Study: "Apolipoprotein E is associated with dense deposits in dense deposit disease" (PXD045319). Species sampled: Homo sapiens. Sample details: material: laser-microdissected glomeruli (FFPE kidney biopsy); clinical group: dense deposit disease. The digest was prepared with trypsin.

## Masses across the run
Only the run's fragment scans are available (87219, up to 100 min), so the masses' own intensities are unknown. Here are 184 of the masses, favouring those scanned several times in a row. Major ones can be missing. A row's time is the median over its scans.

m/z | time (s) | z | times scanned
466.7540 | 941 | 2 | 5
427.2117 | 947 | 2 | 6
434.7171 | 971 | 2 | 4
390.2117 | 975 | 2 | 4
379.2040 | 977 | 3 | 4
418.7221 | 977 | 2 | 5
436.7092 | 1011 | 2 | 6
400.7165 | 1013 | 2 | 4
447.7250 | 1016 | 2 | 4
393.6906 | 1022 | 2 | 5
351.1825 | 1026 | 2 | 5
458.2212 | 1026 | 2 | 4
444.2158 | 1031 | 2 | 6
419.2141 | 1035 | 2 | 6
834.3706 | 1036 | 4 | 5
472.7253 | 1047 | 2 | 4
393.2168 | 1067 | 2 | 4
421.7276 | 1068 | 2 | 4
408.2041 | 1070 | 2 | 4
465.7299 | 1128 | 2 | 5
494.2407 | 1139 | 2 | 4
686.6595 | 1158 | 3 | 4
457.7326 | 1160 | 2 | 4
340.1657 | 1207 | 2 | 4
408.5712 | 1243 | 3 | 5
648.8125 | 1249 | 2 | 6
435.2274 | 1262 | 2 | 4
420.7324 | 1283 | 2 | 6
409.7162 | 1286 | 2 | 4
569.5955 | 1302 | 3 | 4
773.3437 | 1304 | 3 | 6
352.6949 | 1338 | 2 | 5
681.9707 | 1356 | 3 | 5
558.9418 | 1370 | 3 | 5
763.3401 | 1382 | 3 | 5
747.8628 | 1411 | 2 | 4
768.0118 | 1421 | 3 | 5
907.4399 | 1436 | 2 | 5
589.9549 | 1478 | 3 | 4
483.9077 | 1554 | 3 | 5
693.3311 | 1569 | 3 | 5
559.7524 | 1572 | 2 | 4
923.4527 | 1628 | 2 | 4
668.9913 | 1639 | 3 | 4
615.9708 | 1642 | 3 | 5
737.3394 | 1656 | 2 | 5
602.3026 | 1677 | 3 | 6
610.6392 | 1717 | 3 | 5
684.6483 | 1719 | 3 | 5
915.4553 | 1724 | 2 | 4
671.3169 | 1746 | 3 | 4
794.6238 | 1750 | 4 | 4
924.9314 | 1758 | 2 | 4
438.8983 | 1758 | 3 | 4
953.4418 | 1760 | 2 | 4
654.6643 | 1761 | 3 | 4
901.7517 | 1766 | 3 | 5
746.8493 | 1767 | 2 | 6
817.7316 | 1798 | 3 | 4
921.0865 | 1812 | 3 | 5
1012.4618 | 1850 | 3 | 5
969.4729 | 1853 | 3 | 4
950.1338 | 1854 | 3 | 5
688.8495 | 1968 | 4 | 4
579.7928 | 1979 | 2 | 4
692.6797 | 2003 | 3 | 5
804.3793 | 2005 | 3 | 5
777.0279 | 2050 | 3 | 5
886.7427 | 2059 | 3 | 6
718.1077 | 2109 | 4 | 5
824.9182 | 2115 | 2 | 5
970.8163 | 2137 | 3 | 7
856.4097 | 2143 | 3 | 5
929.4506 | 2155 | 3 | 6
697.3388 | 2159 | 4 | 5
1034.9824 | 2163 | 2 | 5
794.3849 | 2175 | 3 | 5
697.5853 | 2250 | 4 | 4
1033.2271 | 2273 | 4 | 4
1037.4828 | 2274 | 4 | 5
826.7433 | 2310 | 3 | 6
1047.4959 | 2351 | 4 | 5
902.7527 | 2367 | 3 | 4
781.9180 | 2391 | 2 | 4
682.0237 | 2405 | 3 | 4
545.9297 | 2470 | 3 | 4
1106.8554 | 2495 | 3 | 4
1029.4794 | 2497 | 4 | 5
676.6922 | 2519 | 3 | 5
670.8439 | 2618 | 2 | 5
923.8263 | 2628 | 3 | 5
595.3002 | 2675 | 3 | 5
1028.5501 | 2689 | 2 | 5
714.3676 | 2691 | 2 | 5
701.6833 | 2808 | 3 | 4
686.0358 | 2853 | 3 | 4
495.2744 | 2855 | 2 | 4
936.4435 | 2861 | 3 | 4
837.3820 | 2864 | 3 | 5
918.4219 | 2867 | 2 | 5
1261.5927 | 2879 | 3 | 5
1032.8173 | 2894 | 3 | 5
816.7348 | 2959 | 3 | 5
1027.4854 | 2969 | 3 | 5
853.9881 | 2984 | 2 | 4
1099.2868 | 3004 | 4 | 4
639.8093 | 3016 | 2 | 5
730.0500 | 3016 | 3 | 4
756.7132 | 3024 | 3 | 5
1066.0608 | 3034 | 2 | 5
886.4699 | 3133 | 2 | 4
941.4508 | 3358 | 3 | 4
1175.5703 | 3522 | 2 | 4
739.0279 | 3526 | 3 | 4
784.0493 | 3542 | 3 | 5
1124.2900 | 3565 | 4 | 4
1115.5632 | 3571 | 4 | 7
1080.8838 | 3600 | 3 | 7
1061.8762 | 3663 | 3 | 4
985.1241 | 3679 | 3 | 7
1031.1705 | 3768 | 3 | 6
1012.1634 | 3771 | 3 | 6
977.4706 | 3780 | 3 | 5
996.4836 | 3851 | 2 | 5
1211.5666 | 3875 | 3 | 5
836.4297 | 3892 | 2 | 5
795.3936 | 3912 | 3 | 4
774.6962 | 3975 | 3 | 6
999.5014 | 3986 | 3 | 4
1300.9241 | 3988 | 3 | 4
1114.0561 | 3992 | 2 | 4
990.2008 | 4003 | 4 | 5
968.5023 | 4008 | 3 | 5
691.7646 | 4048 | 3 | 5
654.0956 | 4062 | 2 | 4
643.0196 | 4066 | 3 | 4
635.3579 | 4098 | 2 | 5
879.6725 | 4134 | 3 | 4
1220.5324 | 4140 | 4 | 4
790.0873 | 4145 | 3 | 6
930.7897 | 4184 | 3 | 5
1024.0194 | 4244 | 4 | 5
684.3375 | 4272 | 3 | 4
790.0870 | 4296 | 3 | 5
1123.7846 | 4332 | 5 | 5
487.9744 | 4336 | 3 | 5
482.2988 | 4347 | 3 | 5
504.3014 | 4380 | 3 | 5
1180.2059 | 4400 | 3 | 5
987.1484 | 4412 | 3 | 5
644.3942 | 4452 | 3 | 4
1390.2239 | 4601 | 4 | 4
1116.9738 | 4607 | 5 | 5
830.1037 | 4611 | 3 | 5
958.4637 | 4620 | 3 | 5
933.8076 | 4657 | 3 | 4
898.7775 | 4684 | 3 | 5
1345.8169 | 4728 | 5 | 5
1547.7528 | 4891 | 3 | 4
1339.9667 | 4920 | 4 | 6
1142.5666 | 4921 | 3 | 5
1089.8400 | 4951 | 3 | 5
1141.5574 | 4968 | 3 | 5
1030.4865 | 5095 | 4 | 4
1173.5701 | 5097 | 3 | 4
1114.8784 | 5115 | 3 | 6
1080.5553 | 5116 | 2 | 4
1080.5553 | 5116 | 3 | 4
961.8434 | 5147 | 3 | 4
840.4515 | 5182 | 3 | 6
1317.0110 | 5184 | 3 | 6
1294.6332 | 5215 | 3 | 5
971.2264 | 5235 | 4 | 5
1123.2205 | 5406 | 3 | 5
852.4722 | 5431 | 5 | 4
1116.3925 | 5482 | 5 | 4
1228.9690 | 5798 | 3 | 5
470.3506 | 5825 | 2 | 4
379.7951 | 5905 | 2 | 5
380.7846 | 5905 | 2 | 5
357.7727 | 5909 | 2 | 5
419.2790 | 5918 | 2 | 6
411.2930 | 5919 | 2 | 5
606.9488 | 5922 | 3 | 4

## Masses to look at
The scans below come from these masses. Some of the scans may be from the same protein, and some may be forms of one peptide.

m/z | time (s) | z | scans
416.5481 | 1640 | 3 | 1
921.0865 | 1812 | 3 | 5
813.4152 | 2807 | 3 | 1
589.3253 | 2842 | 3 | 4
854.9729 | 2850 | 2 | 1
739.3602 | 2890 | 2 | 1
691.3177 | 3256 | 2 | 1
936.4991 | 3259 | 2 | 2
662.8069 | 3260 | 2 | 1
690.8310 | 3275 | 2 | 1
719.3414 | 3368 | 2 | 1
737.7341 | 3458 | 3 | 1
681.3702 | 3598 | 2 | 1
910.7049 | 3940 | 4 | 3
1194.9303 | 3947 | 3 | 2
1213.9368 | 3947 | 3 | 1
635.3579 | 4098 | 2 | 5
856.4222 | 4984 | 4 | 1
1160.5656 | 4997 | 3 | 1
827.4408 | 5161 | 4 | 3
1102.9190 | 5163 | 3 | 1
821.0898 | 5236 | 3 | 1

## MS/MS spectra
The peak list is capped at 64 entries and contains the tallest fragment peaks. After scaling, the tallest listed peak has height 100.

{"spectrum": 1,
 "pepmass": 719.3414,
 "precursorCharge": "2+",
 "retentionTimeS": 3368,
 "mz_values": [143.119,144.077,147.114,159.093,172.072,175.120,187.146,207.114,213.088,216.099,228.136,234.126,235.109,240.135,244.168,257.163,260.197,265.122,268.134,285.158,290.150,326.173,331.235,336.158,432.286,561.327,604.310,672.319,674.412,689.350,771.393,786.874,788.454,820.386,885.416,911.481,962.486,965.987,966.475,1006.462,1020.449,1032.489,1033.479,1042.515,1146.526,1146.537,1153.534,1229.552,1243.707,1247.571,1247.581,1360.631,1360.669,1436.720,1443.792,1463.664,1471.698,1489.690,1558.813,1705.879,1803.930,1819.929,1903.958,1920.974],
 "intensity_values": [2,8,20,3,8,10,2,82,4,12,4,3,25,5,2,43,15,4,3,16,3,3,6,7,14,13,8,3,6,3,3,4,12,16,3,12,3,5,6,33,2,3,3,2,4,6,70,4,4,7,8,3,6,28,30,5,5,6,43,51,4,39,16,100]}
Ranking:
1. [Carbamidomethyl]-NIFWTDSNLDR	highly likely, 85%
Peak labels: {"144.077": "a1", "159.093": "imm(W)", "172.072": "b1", "175.120": "y1", "257.163": "a2", "268.134": "b2-NH3", "285.158": "b2", "290.150": "y2", "604.310": "y5", "820.386": "y7", "1006.462": "y8", "1153.534": "y9"}

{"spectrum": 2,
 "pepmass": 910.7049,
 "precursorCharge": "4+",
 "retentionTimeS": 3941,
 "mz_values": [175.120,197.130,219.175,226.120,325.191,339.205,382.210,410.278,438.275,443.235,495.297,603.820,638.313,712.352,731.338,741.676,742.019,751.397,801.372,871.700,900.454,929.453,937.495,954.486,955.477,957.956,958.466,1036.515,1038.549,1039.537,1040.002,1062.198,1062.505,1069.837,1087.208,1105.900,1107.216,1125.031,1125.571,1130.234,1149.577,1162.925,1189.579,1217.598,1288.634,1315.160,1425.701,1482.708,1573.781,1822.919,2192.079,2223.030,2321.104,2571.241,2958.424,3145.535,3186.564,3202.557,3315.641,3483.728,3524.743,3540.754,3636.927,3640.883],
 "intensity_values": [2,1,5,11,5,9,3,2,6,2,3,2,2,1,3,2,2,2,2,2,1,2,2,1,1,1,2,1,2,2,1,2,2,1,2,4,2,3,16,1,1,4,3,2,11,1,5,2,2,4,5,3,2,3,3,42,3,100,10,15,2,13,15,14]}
Ranking:
1. VPQIPFGSSVH[Carbamidomethyl]IEPYTELYHYSTSVITSSSTR	about even, 60%
Peak labels: {"175.120": "y1", "197.130": "b2", "226.120": "int. PQ", "325.191": "b3", "339.205": "int. PQI", "410.278": "a4", "438.275": "b4", "603.820": "b11^2", "638.313": "y6", "751.397": "y7", "937.495": "y9", "957.956": "y17-NH3^2", "958.466": "y17-NH3^2 isotope", "1038.549": "y10", "1125.571": "y11", "1217.598": "y21^2", "1288.634": "y12", "1425.701": "y13", "2192.079": "y19", "2321.104": "y20", "2958.424": "y26", "3202.557": "y28", "3315.641": "y29", "3540.754": "y31"}

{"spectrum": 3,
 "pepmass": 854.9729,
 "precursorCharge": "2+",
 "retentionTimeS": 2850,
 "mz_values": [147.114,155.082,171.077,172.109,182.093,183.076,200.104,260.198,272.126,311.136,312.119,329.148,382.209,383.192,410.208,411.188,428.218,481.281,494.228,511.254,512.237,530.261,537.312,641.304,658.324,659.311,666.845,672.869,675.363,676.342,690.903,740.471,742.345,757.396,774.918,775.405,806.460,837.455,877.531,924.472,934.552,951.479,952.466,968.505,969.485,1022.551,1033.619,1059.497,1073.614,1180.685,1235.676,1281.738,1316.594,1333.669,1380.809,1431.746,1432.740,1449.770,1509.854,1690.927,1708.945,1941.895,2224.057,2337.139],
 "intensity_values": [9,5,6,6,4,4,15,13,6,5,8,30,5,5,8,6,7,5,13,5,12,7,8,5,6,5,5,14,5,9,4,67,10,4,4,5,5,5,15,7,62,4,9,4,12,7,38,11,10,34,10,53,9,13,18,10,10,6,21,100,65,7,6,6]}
Ranking:
1. QAEVTFVGHPGNLVIK	almost certain, 99%
Peak labels: {"147.114": "y1", "155.082": "int. PG", "172.109": "a2", "182.093": "b2-H2O", "183.076": "b2-NH3", "200.104": "b2", "260.198": "y2", "311.136": "b3-H2O", "312.119": "b3-NH3", "329.148": "b3", "382.209": "int. PGNL", "410.208": "b4-H2O", "411.188": "b4-NH3", "428.218": "b4", "481.281": "int. PGNLV", "511.254": "b5-H2O", "512.237": "b5-NH3", "658.324": "b6-H2O", "659.311": "b6-NH3", "666.845": "b13-H2O^2", "690.903": "y13^2", "740.471": "y7", "757.396": "b7-H2O", "775.405": "b7", "877.531": "y8", "934.552": "y9", "951.479": "b9-H2O", "952.466": "b9-NH3", "969.485": "b9", "1033.619": "y10", "1180.685": "y11", "1281.738": "y12", "1333.669": "b13-NH3", "1380.809": "y13", "1431.746": "b14-H2O", "1432.740": "b14-NH3", "1449.770": "b14", "1509.854": "y14", "1708.945": "precursor"}

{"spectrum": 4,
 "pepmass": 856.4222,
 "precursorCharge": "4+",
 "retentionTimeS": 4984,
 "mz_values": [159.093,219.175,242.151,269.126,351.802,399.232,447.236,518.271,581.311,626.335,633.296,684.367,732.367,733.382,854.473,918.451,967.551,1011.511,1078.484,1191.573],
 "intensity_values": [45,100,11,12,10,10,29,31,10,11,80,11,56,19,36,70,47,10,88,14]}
Ranking:
1. ILVQDDLGLPNGLTFDAFSSQLC[Carbamidomethyl]WVDAGTNR	highly likely, 90%
Peak labels: {"159.093": "imm(W)", "242.151": "int. QL", "269.126": "int. PNG", "447.236": "y4", "518.271": "y5", "633.296": "y6", "684.367": "b6", "732.367": "y7", "854.473": "b8", "918.451": "y8", "967.551": "b9", "1078.484": "y9", "1191.573": "y10"}

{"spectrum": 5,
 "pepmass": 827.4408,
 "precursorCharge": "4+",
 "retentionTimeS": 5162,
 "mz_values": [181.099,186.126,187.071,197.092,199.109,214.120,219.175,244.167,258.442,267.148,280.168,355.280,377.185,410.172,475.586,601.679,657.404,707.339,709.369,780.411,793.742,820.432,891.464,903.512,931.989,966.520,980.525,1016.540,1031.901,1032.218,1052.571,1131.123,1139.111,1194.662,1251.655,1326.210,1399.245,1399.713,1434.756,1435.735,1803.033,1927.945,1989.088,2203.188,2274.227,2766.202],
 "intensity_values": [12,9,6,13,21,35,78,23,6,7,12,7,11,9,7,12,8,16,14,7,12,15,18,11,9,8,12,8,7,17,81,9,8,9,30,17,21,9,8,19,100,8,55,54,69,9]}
Ranking:
1. VNPTVFFDIAVDGEPLGRVSFELFADKVPK	highly likely, 90%
Peak labels: {"181.099": "int. PT-H2O", "186.126": "a2", "187.071": "int. GE", "197.092": "b2-NH3", "199.109": "int. PT", "214.120": "b2", "244.167": "y2", "410.172": "int. FFD", "601.679": "y16^3", "657.404": "y6", "707.339": "int. PTVFFD", "966.520": "y17^2", "1031.901": "y28^3", "1052.571": "y19^2", "1251.655": "y23^2", "1803.033": "y16", "1989.088": "y18", "2203.188": "y20", "2274.227": "y21"}

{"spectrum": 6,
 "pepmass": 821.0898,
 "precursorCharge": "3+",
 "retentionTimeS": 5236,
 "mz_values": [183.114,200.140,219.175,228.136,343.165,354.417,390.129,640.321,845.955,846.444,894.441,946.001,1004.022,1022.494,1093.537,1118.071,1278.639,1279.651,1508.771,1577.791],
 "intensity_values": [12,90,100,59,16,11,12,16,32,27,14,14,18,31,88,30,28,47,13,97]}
Ranking:
1. NLDLDSIIAEVK[Carbamidomethyl]AQYEEIANR	less likely, 35%
Peak labels: {"200.140": "a2", "228.136": "b2", "343.165": "b3", "845.955": "y14^2", "894.441": "y7", "946.001": "y16^2", "1022.494": "y8", "1093.537": "y9", "1278.639": "y10", "1577.791": "y13"}

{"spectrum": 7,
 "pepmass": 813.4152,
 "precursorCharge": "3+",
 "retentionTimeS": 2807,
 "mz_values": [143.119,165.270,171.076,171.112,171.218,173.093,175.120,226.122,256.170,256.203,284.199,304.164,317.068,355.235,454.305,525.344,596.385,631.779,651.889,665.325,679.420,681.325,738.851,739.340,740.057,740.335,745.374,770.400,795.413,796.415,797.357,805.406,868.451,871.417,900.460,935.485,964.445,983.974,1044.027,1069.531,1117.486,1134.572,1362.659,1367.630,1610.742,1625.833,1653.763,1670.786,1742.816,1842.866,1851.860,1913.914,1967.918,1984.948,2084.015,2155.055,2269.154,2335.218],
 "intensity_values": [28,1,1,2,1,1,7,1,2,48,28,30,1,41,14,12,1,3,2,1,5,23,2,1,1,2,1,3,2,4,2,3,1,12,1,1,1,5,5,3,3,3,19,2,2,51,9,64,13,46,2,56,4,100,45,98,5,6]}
Ranking:
1. [Carbamidomethyl]-LLAVAATAPPDAPNREEVFDER	highly likely, 90%
Peak labels: {"143.119": "a1", "171.112": "b1", "173.093": "int. AT", "175.120": "y1", "256.203": "a2", "284.199": "b2", "304.164": "y2", "355.235": "b3", "454.305": "b4", "525.344": "b5", "596.385": "b6", "665.325": "y5", "679.420": "b7-H2O", "681.325": "y11^2", "738.851": "y12^2", "871.417": "y15^2", "983.974": "y18-H2O^2", "1134.572": "y21^2", "1653.763": "y14-NH3", "1670.786": "y14", "1842.866": "y16", "1913.914": "y17", "1967.918": "y18-NH3", "1984.948": "y18", "2084.015": "y19", "2155.055": "y20"}

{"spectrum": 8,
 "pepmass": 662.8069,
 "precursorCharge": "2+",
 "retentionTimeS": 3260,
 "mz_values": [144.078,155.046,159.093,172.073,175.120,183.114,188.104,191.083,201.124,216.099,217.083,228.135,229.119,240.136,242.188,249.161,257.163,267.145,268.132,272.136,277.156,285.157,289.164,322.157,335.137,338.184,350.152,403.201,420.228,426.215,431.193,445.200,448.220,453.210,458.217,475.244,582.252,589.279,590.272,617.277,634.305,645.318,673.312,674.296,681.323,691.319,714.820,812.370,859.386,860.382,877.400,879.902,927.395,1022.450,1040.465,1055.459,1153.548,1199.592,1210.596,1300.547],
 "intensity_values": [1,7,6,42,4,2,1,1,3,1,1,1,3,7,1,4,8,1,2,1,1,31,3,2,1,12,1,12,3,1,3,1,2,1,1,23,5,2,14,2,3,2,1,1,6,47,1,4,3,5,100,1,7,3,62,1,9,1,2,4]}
Ranking:
1. GNLYWTDWNR	almost certain, 99%
Peak labels: {"144.078": "a2", "155.046": "b2-NH3", "159.093": "imm(W)", "172.073": "b2", "175.120": "y1", "217.083": "int. TD", "228.135": "int. NL", "249.161": "int. LY-CO", "257.163": "a3", "267.145": "b3-H2O", "268.132": "b3-NH3", "272.136": "y2-NH3", "277.156": "int. LY", "285.157": "b3", "289.164": "y2", "322.157": "int. YW-CO", "350.152": "int. YW", "420.228": "a4", "431.193": "b4-NH3", "448.220": "b4", "458.217": "y3-NH3", "475.244": "y3", "590.272": "y4", "617.277": "b5-NH3", "634.305": "b5", "673.312": "y5-H2O", "674.296": "y5-NH3", "691.319": "y5", "859.386": "y6-H2O", "860.382": "y6-NH3", "877.400": "y6", "1022.450": "y7-H2O", "1040.465": "y7", "1153.548": "y8"}

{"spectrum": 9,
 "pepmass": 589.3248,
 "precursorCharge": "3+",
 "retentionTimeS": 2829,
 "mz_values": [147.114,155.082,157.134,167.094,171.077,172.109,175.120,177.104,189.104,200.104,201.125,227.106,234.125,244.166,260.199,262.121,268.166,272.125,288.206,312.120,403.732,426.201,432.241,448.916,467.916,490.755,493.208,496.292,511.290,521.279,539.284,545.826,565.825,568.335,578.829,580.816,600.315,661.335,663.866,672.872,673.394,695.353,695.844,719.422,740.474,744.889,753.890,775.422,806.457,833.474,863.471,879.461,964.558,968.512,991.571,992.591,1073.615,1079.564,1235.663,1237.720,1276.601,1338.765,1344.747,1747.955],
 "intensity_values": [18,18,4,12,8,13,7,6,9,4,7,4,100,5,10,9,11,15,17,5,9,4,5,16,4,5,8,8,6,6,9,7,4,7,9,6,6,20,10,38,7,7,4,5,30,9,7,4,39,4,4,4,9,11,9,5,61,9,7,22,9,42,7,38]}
Against scan 3, the neutral mass is about 57.02 Da heavier. The peaks in common include that scan's b2, y1, y2 and y7. Moved by the same mass, divided by the ion's charge: scan 3's y9 to 991.571, y11 to 1237.720, y12 to 1338.765, y13^2 to 719.422.
Ranking:
1. QAEVTFVGH[Carbamidomethyl]PGNLVIK	more likely than not, 75%
Peak labels: {"147.114": "y1", "172.109": "a2", "200.104": "b2", "260.199": "y2", "312.120": "b3-NH3", "496.292": "y9^2", "545.826": "y10^2", "695.353": "b13-H2O^2", "695.844": "b13-NH3^2", "719.422": "y13^2", "740.474": "y7", "744.889": "b14-H2O^2", "753.890": "b14^2", "775.422": "y14-NH3^2", "991.571": "y9", "1073.615": "y10-NH3", "1237.720": "y11", "1338.765": "y12"}

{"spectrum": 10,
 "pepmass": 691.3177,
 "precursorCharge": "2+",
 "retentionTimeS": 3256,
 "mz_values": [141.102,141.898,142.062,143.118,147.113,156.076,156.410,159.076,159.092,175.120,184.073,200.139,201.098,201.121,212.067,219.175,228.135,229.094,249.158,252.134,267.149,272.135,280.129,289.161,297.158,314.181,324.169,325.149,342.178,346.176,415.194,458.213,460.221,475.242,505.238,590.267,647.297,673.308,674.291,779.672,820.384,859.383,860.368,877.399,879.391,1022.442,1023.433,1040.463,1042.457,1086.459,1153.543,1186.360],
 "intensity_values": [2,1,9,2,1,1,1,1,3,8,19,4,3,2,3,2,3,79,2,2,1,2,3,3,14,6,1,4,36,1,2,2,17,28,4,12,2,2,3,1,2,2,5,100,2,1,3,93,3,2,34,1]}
Against scan 8, the neutral mass is about 57.02 Da heavier. The peaks in common include that scan's y1, y2, y3, y4, y6, y7 and y8. Moved by the same mass: scan 8's b2 to 229.094, b3 to 342.178, b4 to 505.238.
Ranking:
1. [Carbamidomethyl]-GNLYWTDWNR	more likely than not, 70%
Peak labels: {"159.092": "imm(W)", "175.120": "y1", "200.139": "int. NL-CO", "201.098": "a2", "212.067": "b2-NH3", "228.135": "int. NL", "229.094": "b2", "272.135": "y2-NH3", "289.161": "y2", "314.181": "a3", "324.169": "b3-H2O", "325.149": "b3-NH3", "342.178": "b3", "458.213": "y3-NH3", "475.242": "y3", "505.238": "b4", "590.267": "y4", "673.308": "b5-H2O", "674.291": "b5-NH3", "859.383": "y6-H2O", "860.368": "y6-NH3", "877.399": "y6", "1022.442": "y7-H2O", "1023.433": "y7-NH3", "1040.463": "y7", "1153.543": "y8"}

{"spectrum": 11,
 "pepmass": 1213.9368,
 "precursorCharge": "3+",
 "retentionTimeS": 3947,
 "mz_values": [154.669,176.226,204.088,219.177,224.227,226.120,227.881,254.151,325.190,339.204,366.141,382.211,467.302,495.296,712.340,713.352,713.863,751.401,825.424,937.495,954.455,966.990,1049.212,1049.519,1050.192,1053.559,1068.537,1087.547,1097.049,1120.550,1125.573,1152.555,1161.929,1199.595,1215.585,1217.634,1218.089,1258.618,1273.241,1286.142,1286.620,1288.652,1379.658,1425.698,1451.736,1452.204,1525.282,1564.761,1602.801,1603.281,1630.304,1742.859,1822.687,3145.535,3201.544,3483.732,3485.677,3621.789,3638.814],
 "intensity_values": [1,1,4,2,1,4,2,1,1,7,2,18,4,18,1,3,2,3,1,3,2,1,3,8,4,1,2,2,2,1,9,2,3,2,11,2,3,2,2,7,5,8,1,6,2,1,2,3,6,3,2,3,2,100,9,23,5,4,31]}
Ranking:
1. [Carbamidomethyl]-VPQIPFGSSVHIEPYTELYHYSTSVITSSSTR	about even, 40%
Peak labels: {"226.120": "int. PQ", "254.151": "b2", "339.204": "int. PQI", "382.211": "b3", "467.302": "a4", "495.296": "b4", "713.352": "y13^2", "751.401": "y7", "937.495": "y9", "1087.547": "y19-H2O^2", "1125.573": "y11", "1152.555": "y20-NH3^2", "1286.142": "y22^2", "1288.652": "y12", "1425.698": "y13", "1564.761": "y28-NH3^2", "1630.304": "b29-H2O^2", "3145.535": "y28", "3483.732": "y31"}

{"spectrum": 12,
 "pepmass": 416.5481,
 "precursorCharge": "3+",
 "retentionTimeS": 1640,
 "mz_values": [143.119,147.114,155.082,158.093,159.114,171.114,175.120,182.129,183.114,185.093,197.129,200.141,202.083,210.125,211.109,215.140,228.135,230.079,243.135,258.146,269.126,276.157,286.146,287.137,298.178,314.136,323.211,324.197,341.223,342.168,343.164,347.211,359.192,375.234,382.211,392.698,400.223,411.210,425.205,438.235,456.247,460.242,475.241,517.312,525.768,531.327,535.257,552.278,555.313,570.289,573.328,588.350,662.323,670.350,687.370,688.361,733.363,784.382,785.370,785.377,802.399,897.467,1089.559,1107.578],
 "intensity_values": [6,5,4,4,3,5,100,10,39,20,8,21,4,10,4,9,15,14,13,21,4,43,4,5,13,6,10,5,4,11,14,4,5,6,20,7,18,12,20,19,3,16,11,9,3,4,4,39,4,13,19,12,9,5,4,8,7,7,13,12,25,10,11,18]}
Ranking: no peptide assigned

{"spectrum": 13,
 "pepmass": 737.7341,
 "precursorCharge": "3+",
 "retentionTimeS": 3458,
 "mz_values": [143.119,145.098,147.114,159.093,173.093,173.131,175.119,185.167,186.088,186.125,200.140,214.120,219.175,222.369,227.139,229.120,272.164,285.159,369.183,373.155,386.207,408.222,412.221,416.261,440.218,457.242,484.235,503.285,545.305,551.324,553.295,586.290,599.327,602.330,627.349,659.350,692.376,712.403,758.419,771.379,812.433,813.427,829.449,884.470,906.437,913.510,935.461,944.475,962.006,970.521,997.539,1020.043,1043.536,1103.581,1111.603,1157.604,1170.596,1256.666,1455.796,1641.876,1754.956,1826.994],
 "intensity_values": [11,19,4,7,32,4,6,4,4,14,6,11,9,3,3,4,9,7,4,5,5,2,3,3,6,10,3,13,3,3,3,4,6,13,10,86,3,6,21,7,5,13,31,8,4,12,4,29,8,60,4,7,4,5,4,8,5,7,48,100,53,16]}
Ranking:
1. TAVNALWGK[Methyl]VNVDAVGGEALGR	highly likely, 90%
Peak labels: {"145.098": "a2", "159.093": "imm(W)", "173.093": "b2", "175.119": "y1", "186.088": "int. NA", "186.125": "int. VN-CO", "200.140": "int. GK[Methyl]", "214.120": "int. VN", "272.164": "b3", "285.159": "int. AVN", "369.183": "b4-NH3", "386.207": "b4", "416.261": "y4", "440.218": "b5-NH3", "457.242": "b5", "545.305": "y5", "553.295": "b6-NH3", "602.330": "y6", "659.350": "y7", "758.419": "y8", "812.433": "y9-NH3", "813.427": "b8", "829.449": "y9", "913.510": "y18^2", "944.475": "y10", "962.006": "y19-NH3^2", "970.521": "y19^2", "1020.043": "y20^2", "1043.536": "y11", "1157.604": "y12", "1256.666": "y13", "1455.796": "y15", "1641.876": "y16", "1754.956": "y17"}

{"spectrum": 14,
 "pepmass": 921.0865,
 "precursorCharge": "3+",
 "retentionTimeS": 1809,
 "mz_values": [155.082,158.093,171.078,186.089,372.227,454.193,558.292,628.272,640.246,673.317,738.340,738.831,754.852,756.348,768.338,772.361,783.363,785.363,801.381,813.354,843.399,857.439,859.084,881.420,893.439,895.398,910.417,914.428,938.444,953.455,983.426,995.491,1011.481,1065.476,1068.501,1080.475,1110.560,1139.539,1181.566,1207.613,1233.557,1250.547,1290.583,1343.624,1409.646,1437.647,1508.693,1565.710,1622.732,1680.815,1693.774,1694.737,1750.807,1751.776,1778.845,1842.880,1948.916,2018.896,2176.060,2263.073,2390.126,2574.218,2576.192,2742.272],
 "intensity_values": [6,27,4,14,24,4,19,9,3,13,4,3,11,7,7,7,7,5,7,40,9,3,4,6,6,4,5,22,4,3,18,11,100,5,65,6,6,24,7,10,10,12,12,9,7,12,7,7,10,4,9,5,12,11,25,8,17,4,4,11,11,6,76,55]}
Ranking: not identified

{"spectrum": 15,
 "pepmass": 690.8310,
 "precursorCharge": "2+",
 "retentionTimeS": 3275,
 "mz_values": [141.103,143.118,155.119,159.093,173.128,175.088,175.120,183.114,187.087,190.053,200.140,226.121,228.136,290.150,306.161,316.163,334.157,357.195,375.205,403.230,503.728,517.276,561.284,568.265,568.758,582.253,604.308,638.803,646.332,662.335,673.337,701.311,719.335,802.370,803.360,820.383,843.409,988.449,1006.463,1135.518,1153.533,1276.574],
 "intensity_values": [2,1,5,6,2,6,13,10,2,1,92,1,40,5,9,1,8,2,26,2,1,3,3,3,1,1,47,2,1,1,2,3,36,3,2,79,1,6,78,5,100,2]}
Against scan 1, the neutral mass is about 57.02 Da lighter. Shared peaks include that scan's y1, y2, y5, y7, y8 and y9. Moved by the same mass: that scan's b2 to 228.136.
Ranking:
1. NIFWTDSNLDR	almost certain, 99%
Peak labels: {"159.093": "imm(W)", "175.120": "y1", "200.140": "a2", "228.136": "b2", "290.150": "y2", "306.161": "int. FW-CO", "334.157": "int. FW", "357.195": "b3-H2O", "375.205": "b3", "403.230": "y3", "517.276": "y4", "561.284": "b4", "568.265": "y9-H2O^2", "568.758": "y9-NH3^2", "604.308": "y5", "662.335": "b5", "719.335": "y6", "802.370": "y7-H2O", "803.360": "y7-NH3", "820.383": "y7", "988.449": "y8-H2O", "1006.463": "y8", "1135.518": "y9-H2O", "1153.533": "y9"}

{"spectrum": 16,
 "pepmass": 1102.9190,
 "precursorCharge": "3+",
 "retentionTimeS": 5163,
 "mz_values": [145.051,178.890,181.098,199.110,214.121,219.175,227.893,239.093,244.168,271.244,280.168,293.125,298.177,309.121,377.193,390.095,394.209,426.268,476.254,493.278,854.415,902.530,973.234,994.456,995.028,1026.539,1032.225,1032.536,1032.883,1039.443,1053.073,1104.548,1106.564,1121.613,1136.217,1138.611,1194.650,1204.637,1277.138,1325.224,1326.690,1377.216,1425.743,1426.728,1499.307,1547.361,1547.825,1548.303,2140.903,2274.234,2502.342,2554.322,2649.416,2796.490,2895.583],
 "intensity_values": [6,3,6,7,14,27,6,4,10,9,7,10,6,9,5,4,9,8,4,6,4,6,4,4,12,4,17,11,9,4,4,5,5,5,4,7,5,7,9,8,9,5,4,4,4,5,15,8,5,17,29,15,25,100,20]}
The same neutral mass as scan 5, at another charge and at about the same time. The peaks in common include that scan's b2, y2 and y21.
Ranking:
1. VNPTVFFDIAVDGEPLGRVSFELFADKVPK	highly likely, 90%
Peak labels: {"181.098": "int. PT-H2O", "199.110": "int. PT", "214.121": "b2", "244.168": "y2", "280.168": "int. PTV-H2O", "298.177": "int. PTV", "394.209": "b4-H2O", "493.278": "b5-H2O", "1325.224": "y24^2", "2274.234": "y21", "2502.342": "y23", "2649.416": "y24", "2796.490": "y25"}

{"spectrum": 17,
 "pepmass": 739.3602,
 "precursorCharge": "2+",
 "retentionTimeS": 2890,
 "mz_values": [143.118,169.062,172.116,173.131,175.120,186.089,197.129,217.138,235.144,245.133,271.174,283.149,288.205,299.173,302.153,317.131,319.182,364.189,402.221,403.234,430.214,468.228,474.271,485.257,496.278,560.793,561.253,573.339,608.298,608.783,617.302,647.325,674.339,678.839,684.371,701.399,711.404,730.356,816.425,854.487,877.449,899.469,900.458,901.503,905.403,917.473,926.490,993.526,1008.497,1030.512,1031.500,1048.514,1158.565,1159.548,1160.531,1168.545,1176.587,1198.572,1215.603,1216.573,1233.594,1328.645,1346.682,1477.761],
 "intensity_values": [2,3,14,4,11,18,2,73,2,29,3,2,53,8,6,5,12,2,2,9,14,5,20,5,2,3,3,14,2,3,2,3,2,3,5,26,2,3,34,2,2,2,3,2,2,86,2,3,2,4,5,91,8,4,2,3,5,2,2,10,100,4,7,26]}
Ranking:
1. MLGQMTDQVADLR	almost certain, 99%
Peak labels: {"175.120": "y1", "186.089": "int. GQ", "217.138": "a2", "245.133": "b2", "271.174": "y2-NH3", "288.205": "y2", "299.173": "int. LGQ", "302.153": "b3", "317.131": "int. GQM", "402.221": "a4", "403.234": "y3", "430.214": "b4", "474.271": "y4", "561.253": "b5", "573.339": "y5", "608.298": "y11-H2O^2", "608.783": "y11-NH3^2", "617.302": "y11^2", "684.371": "y6-NH3", "701.399": "y6", "730.356": "precursor-H2O^2", "816.425": "y7", "899.469": "y8-H2O", "917.473": "y8", "1030.512": "y9-H2O", "1048.514": "y9", "1158.565": "y10-H2O", "1159.548": "y10-NH3", "1216.573": "y11-NH3", "1233.594": "y11", "1346.682": "y12"}

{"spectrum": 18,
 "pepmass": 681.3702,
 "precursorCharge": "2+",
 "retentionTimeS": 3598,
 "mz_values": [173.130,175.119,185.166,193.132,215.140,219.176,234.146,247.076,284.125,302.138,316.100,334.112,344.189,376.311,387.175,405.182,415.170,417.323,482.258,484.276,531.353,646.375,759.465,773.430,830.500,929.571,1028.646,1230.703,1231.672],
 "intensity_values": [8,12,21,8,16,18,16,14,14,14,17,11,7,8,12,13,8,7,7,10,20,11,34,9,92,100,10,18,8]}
Ranking:
1. MN[Deamidated]SVVALDLAISK	almost certain, 99%
Peak labels: {"234.146": "y2", "247.076": "b2", "284.125": "int. N[Deamidated]SV-H2O", "302.138": "int. N[Deamidated]SV", "316.100": "b3-H2O", "334.112": "b3", "415.170": "b4-H2O", "531.353": "y5", "646.375": "y6", "759.465": "y7", "830.500": "y8", "929.571": "y9", "1028.646": "y10", "1230.703": "y12"}

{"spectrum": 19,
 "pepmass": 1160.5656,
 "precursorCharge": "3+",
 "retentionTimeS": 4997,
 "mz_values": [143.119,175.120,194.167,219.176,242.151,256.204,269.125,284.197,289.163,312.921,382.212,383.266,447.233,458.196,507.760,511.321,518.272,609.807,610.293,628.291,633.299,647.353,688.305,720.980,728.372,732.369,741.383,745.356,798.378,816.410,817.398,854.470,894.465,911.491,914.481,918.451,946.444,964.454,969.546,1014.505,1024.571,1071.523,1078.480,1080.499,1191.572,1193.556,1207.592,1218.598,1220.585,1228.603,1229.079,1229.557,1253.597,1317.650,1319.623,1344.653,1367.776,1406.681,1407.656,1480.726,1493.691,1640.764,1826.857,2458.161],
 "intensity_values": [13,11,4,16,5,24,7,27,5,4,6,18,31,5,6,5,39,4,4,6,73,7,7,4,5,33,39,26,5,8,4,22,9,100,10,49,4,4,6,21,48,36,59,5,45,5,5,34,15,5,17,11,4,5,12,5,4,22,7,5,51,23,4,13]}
Compared with scan 4, the neutral mass is about 57.02 Da heavier. Recurring here: that scan's y4, y5, y6, y7, y8, y9 and y10. Moved by the same mass: scan 4's b6 to 741.383, b8 to 911.491, b9 to 1024.571.
Ranking:
1. [Carbamidomethyl]-ILVQDDLGLPNGLTFDAFSSQLC[Carbamidomethyl]WVDAGTNR	more likely than not, 70%
Peak labels: {"143.119": "a1", "175.120": "y1", "242.151": "int. QL", "256.204": "a2", "269.125": "int. PNG", "284.197": "b2", "289.163": "y2", "382.212": "int. GLPN", "383.266": "b3", "447.233": "y4", "511.321": "b4", "518.272": "y5", "633.299": "y6", "732.369": "y7", "741.383": "b6", "854.470": "b7", "894.465": "b8-NH3", "911.491": "b8", "918.451": "y8", "1024.571": "b9", "1078.480": "y9", "1191.572": "y10", "1319.623": "y11", "1493.691": "y13", "1640.764": "y14"}

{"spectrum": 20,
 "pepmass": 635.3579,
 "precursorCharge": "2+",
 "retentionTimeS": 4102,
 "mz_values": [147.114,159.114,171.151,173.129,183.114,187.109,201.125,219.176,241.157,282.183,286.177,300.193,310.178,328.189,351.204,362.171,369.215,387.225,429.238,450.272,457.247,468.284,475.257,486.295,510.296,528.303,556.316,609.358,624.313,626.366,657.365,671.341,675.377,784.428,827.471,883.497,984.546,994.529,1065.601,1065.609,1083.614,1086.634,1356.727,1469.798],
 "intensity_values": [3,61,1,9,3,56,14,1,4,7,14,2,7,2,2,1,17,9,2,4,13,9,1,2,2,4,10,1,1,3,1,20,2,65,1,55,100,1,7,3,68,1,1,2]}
Ranking:
1. SVVTVIDVFYK	almost certain, 99%
Peak labels: {"147.114": "y1", "159.114": "a2", "173.129": "int. VT-CO", "183.114": "int. VT-H2O", "187.109": "b2", "201.125": "int. VT", "282.183": "int. VVT-H2O", "286.177": "b3", "300.193": "int. VVT", "310.178": "y2", "328.189": "int. VID", "362.171": "int. DVF", "369.215": "b4-H2O", "387.225": "b4", "429.238": "int. TVID", "457.247": "y3", "468.284": "b5-H2O", "475.257": "int. IDVF", "486.295": "b5", "556.316": "y4", "671.341": "y5", "784.428": "y6", "883.497": "y7", "984.546": "y8", "1065.601": "y9-H2O", "1083.614": "y9"}

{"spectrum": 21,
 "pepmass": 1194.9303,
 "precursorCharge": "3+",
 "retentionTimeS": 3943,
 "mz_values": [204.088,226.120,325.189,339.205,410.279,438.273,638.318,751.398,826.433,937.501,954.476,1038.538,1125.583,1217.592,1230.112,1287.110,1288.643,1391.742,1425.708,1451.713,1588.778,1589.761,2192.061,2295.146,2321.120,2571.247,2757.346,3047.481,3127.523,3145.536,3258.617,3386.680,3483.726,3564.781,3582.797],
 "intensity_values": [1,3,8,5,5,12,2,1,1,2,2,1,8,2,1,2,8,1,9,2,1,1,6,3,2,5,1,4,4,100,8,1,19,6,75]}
Ranking:
1. VPQIPFGSSVHIEPYTELYHYSTSVITSSSTR	almost certain, 99%
Peak labels: {"226.120": "int. PQ", "325.189": "b3", "339.205": "int. PQI", "410.279": "a4", "438.273": "b4", "638.318": "y6", "751.398": "y7", "826.433": "b15^2", "937.501": "y9", "1038.538": "y10", "1125.583": "y11", "1217.592": "y21^2", "1288.643": "y12", "1391.742": "b13", "1425.708": "y13", "1588.778": "y14", "2192.061": "y19", "2295.146": "b20", "2321.120": "y20", "2571.247": "y22", "2757.346": "y24", "3127.523": "y28-H2O", "3145.536": "y28", "3258.617": "y29", "3386.680": "y30", "3483.726": "y31", "3582.797": "precursor"}

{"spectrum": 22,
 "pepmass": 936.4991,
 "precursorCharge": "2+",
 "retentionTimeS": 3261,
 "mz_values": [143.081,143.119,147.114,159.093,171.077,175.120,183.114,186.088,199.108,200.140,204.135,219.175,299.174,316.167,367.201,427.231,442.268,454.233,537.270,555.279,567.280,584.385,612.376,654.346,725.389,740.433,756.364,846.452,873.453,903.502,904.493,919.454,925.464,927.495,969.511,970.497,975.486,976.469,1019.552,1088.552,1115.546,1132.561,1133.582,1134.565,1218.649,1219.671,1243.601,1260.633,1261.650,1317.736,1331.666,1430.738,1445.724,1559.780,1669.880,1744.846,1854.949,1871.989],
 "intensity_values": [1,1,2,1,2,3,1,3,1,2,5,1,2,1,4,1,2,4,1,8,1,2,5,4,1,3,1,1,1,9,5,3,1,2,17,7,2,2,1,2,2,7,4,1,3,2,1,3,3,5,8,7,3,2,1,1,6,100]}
Ranking:
1. KALEGLQYPFAVTSYGK	almost certain, 99%
Peak labels: {"147.114": "y1", "183.114": "b2-NH3", "200.140": "b2", "204.135": "y2", "299.174": "int. GLQ", "316.167": "int. PFA", "367.201": "y3", "442.268": "b4", "454.233": "y4", "537.270": "y5-H2O", "555.279": "y5", "612.376": "b6", "654.346": "y6", "725.389": "y7", "740.433": "b7", "903.502": "b8", "927.495": "precursor-H2O^2", "969.511": "y9", "1115.546": "y10-NH3", "1132.561": "y10", "1218.649": "b11", "1243.601": "y11-NH3", "1260.633": "y11", "1317.736": "b12", "1430.738": "y13", "1559.780": "y14", "1871.989": "precursor"}

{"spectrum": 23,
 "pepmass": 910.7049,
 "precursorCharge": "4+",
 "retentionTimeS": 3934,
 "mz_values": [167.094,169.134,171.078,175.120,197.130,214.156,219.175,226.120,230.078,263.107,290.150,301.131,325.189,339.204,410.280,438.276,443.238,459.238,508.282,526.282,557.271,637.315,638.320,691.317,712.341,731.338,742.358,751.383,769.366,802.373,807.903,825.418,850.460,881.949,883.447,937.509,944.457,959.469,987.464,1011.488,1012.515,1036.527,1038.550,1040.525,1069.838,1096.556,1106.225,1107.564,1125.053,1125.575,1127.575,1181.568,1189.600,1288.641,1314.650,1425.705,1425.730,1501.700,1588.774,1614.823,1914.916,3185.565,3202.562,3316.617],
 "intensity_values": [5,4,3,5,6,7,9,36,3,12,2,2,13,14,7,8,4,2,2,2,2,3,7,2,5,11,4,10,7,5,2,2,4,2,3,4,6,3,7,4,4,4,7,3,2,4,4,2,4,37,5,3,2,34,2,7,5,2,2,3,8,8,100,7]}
Against scan 21, the neutral mass is about 57.02 Da heavier. Shared peaks include scan 21's y6, y7, y9, y10, y11, y12, y13 and y14. Shifted by that mass: scan 21's y28 to 3202.562.
Ranking:
1. VPQIPFGSSVHIEPYTE[Carbamidomethyl]LYHYSTSVITSSSTR	about even, 60%
2. VPQIPFGSSVH[Carbamidomethyl]IEPYTELYHYSTSVITSSSTR	less likely, 5%
Localization is not certain.
Peak labels for the leading candidate: {"169.134": "a2", "175.120": "y1", "197.130": "b2", "226.120": "int. PQ", "301.131": "int. YH", "325.189": "b3", "339.204": "int. PQI", "410.280": "a4", "438.276": "b4", "638.320": "y6", "751.383": "y7", "850.460": "y8", "937.509": "y9", "944.457": "y16^2", "1038.550": "y10", "1107.564": "y11-H2O", "1125.053": "y19^2", "1125.575": "y11", "1288.641": "y12", "1314.650": "y22^2", "1425.705": "y13", "1588.774": "y14", "3185.565": "y28-NH3", "3202.562": "y28"}

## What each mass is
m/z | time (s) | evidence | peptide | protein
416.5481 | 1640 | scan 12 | no label | -
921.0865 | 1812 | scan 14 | no label | -
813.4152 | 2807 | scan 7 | [Carbamidomethyl]-LLAVAATAPPDAPNREEVFDER | VCL
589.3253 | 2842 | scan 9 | QAEVTFVGH[Carbamidomethyl]PGNLVIK (uncertain) | NID1, if the peptide is right
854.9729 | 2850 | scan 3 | QAEVTFVGHPGNLVIK | NID1
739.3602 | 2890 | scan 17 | MLGQMTDQVADLR | VCL
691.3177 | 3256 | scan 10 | [Carbamidomethyl]-GNLYWTDWNR (uncertain) | NID1 (or a close relative), if the peptide is right
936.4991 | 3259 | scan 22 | KALEGLQYPFAVTSYGK | NID1
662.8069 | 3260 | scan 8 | GNLYWTDWNR | NID1 (or a close relative)
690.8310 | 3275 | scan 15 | NIFWTDSNLDR | NID1
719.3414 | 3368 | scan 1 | [Carbamidomethyl]-NIFWTDSNLDR | NID1
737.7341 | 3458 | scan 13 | TAVNALWGK[Methyl]VNVDAVGGEALGR | HBD (or a close relative)
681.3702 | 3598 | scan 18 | MN[Deamidated]SVVALDLAISK | NID1
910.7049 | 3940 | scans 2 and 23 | VPQIPFGSSVHIEPYTE[Carbamidomethyl]LYHYSTSVITSSSTR (uncertain) | NID1, if the peptide is right
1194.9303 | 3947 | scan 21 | VPQIPFGSSVHIEPYTELYHYSTSVITSSSTR | NID1
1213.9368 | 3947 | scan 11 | [Carbamidomethyl]-VPQIPFGSSVHIEPYTELYHYSTSVITSSSTR (only a guess) | NID1, if the peptide is right
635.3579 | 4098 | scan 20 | SVVTVIDVFYK | FLG2, a contaminant
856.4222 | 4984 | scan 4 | ILVQDDLGLPNGLTFDAFSSQLC[Carbamidomethyl]WVDAGTNR | NID1
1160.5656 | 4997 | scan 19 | [Carbamidomethyl]-ILVQDDLGLPNGLTFDAFSSQLC[Carbamidomethyl]WVDAGTNR (uncertain) | NID1, if the peptide is right
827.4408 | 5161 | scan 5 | VNPTVFFDIAVDGEPLGRVSFELFADKVPK | PPIA
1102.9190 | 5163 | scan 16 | VNPTVFFDIAVDGEPLGRVSFELFADKVPK | PPIA
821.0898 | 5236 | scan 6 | NLDLDSIIAEVK[Carbamidomethyl]AQYEEIANR (only a guess) | KRT5 (or a close relative), a contaminant, if the peptide is right

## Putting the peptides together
- Scans 1, 3, 4, 8, 15, 18, 21 and 22: 7 peptides of Nidogen-1 (NID1, P14543). These scans cover residues 519-534, 556-587, 1034-1044, 1076-1085, 1102-1132, 1145-1161 and 1170-1182 of its 1247 residues. 1 of the peptides could also come from a close relative. Scans 2, 9, 10, 11, 19 and 23 may belong here too.
- Scans 7 and 17: 2 peptides of Vinculin (VCL, P18206). These scans cover residues 327-339 and 608-629 of its 1134 residues.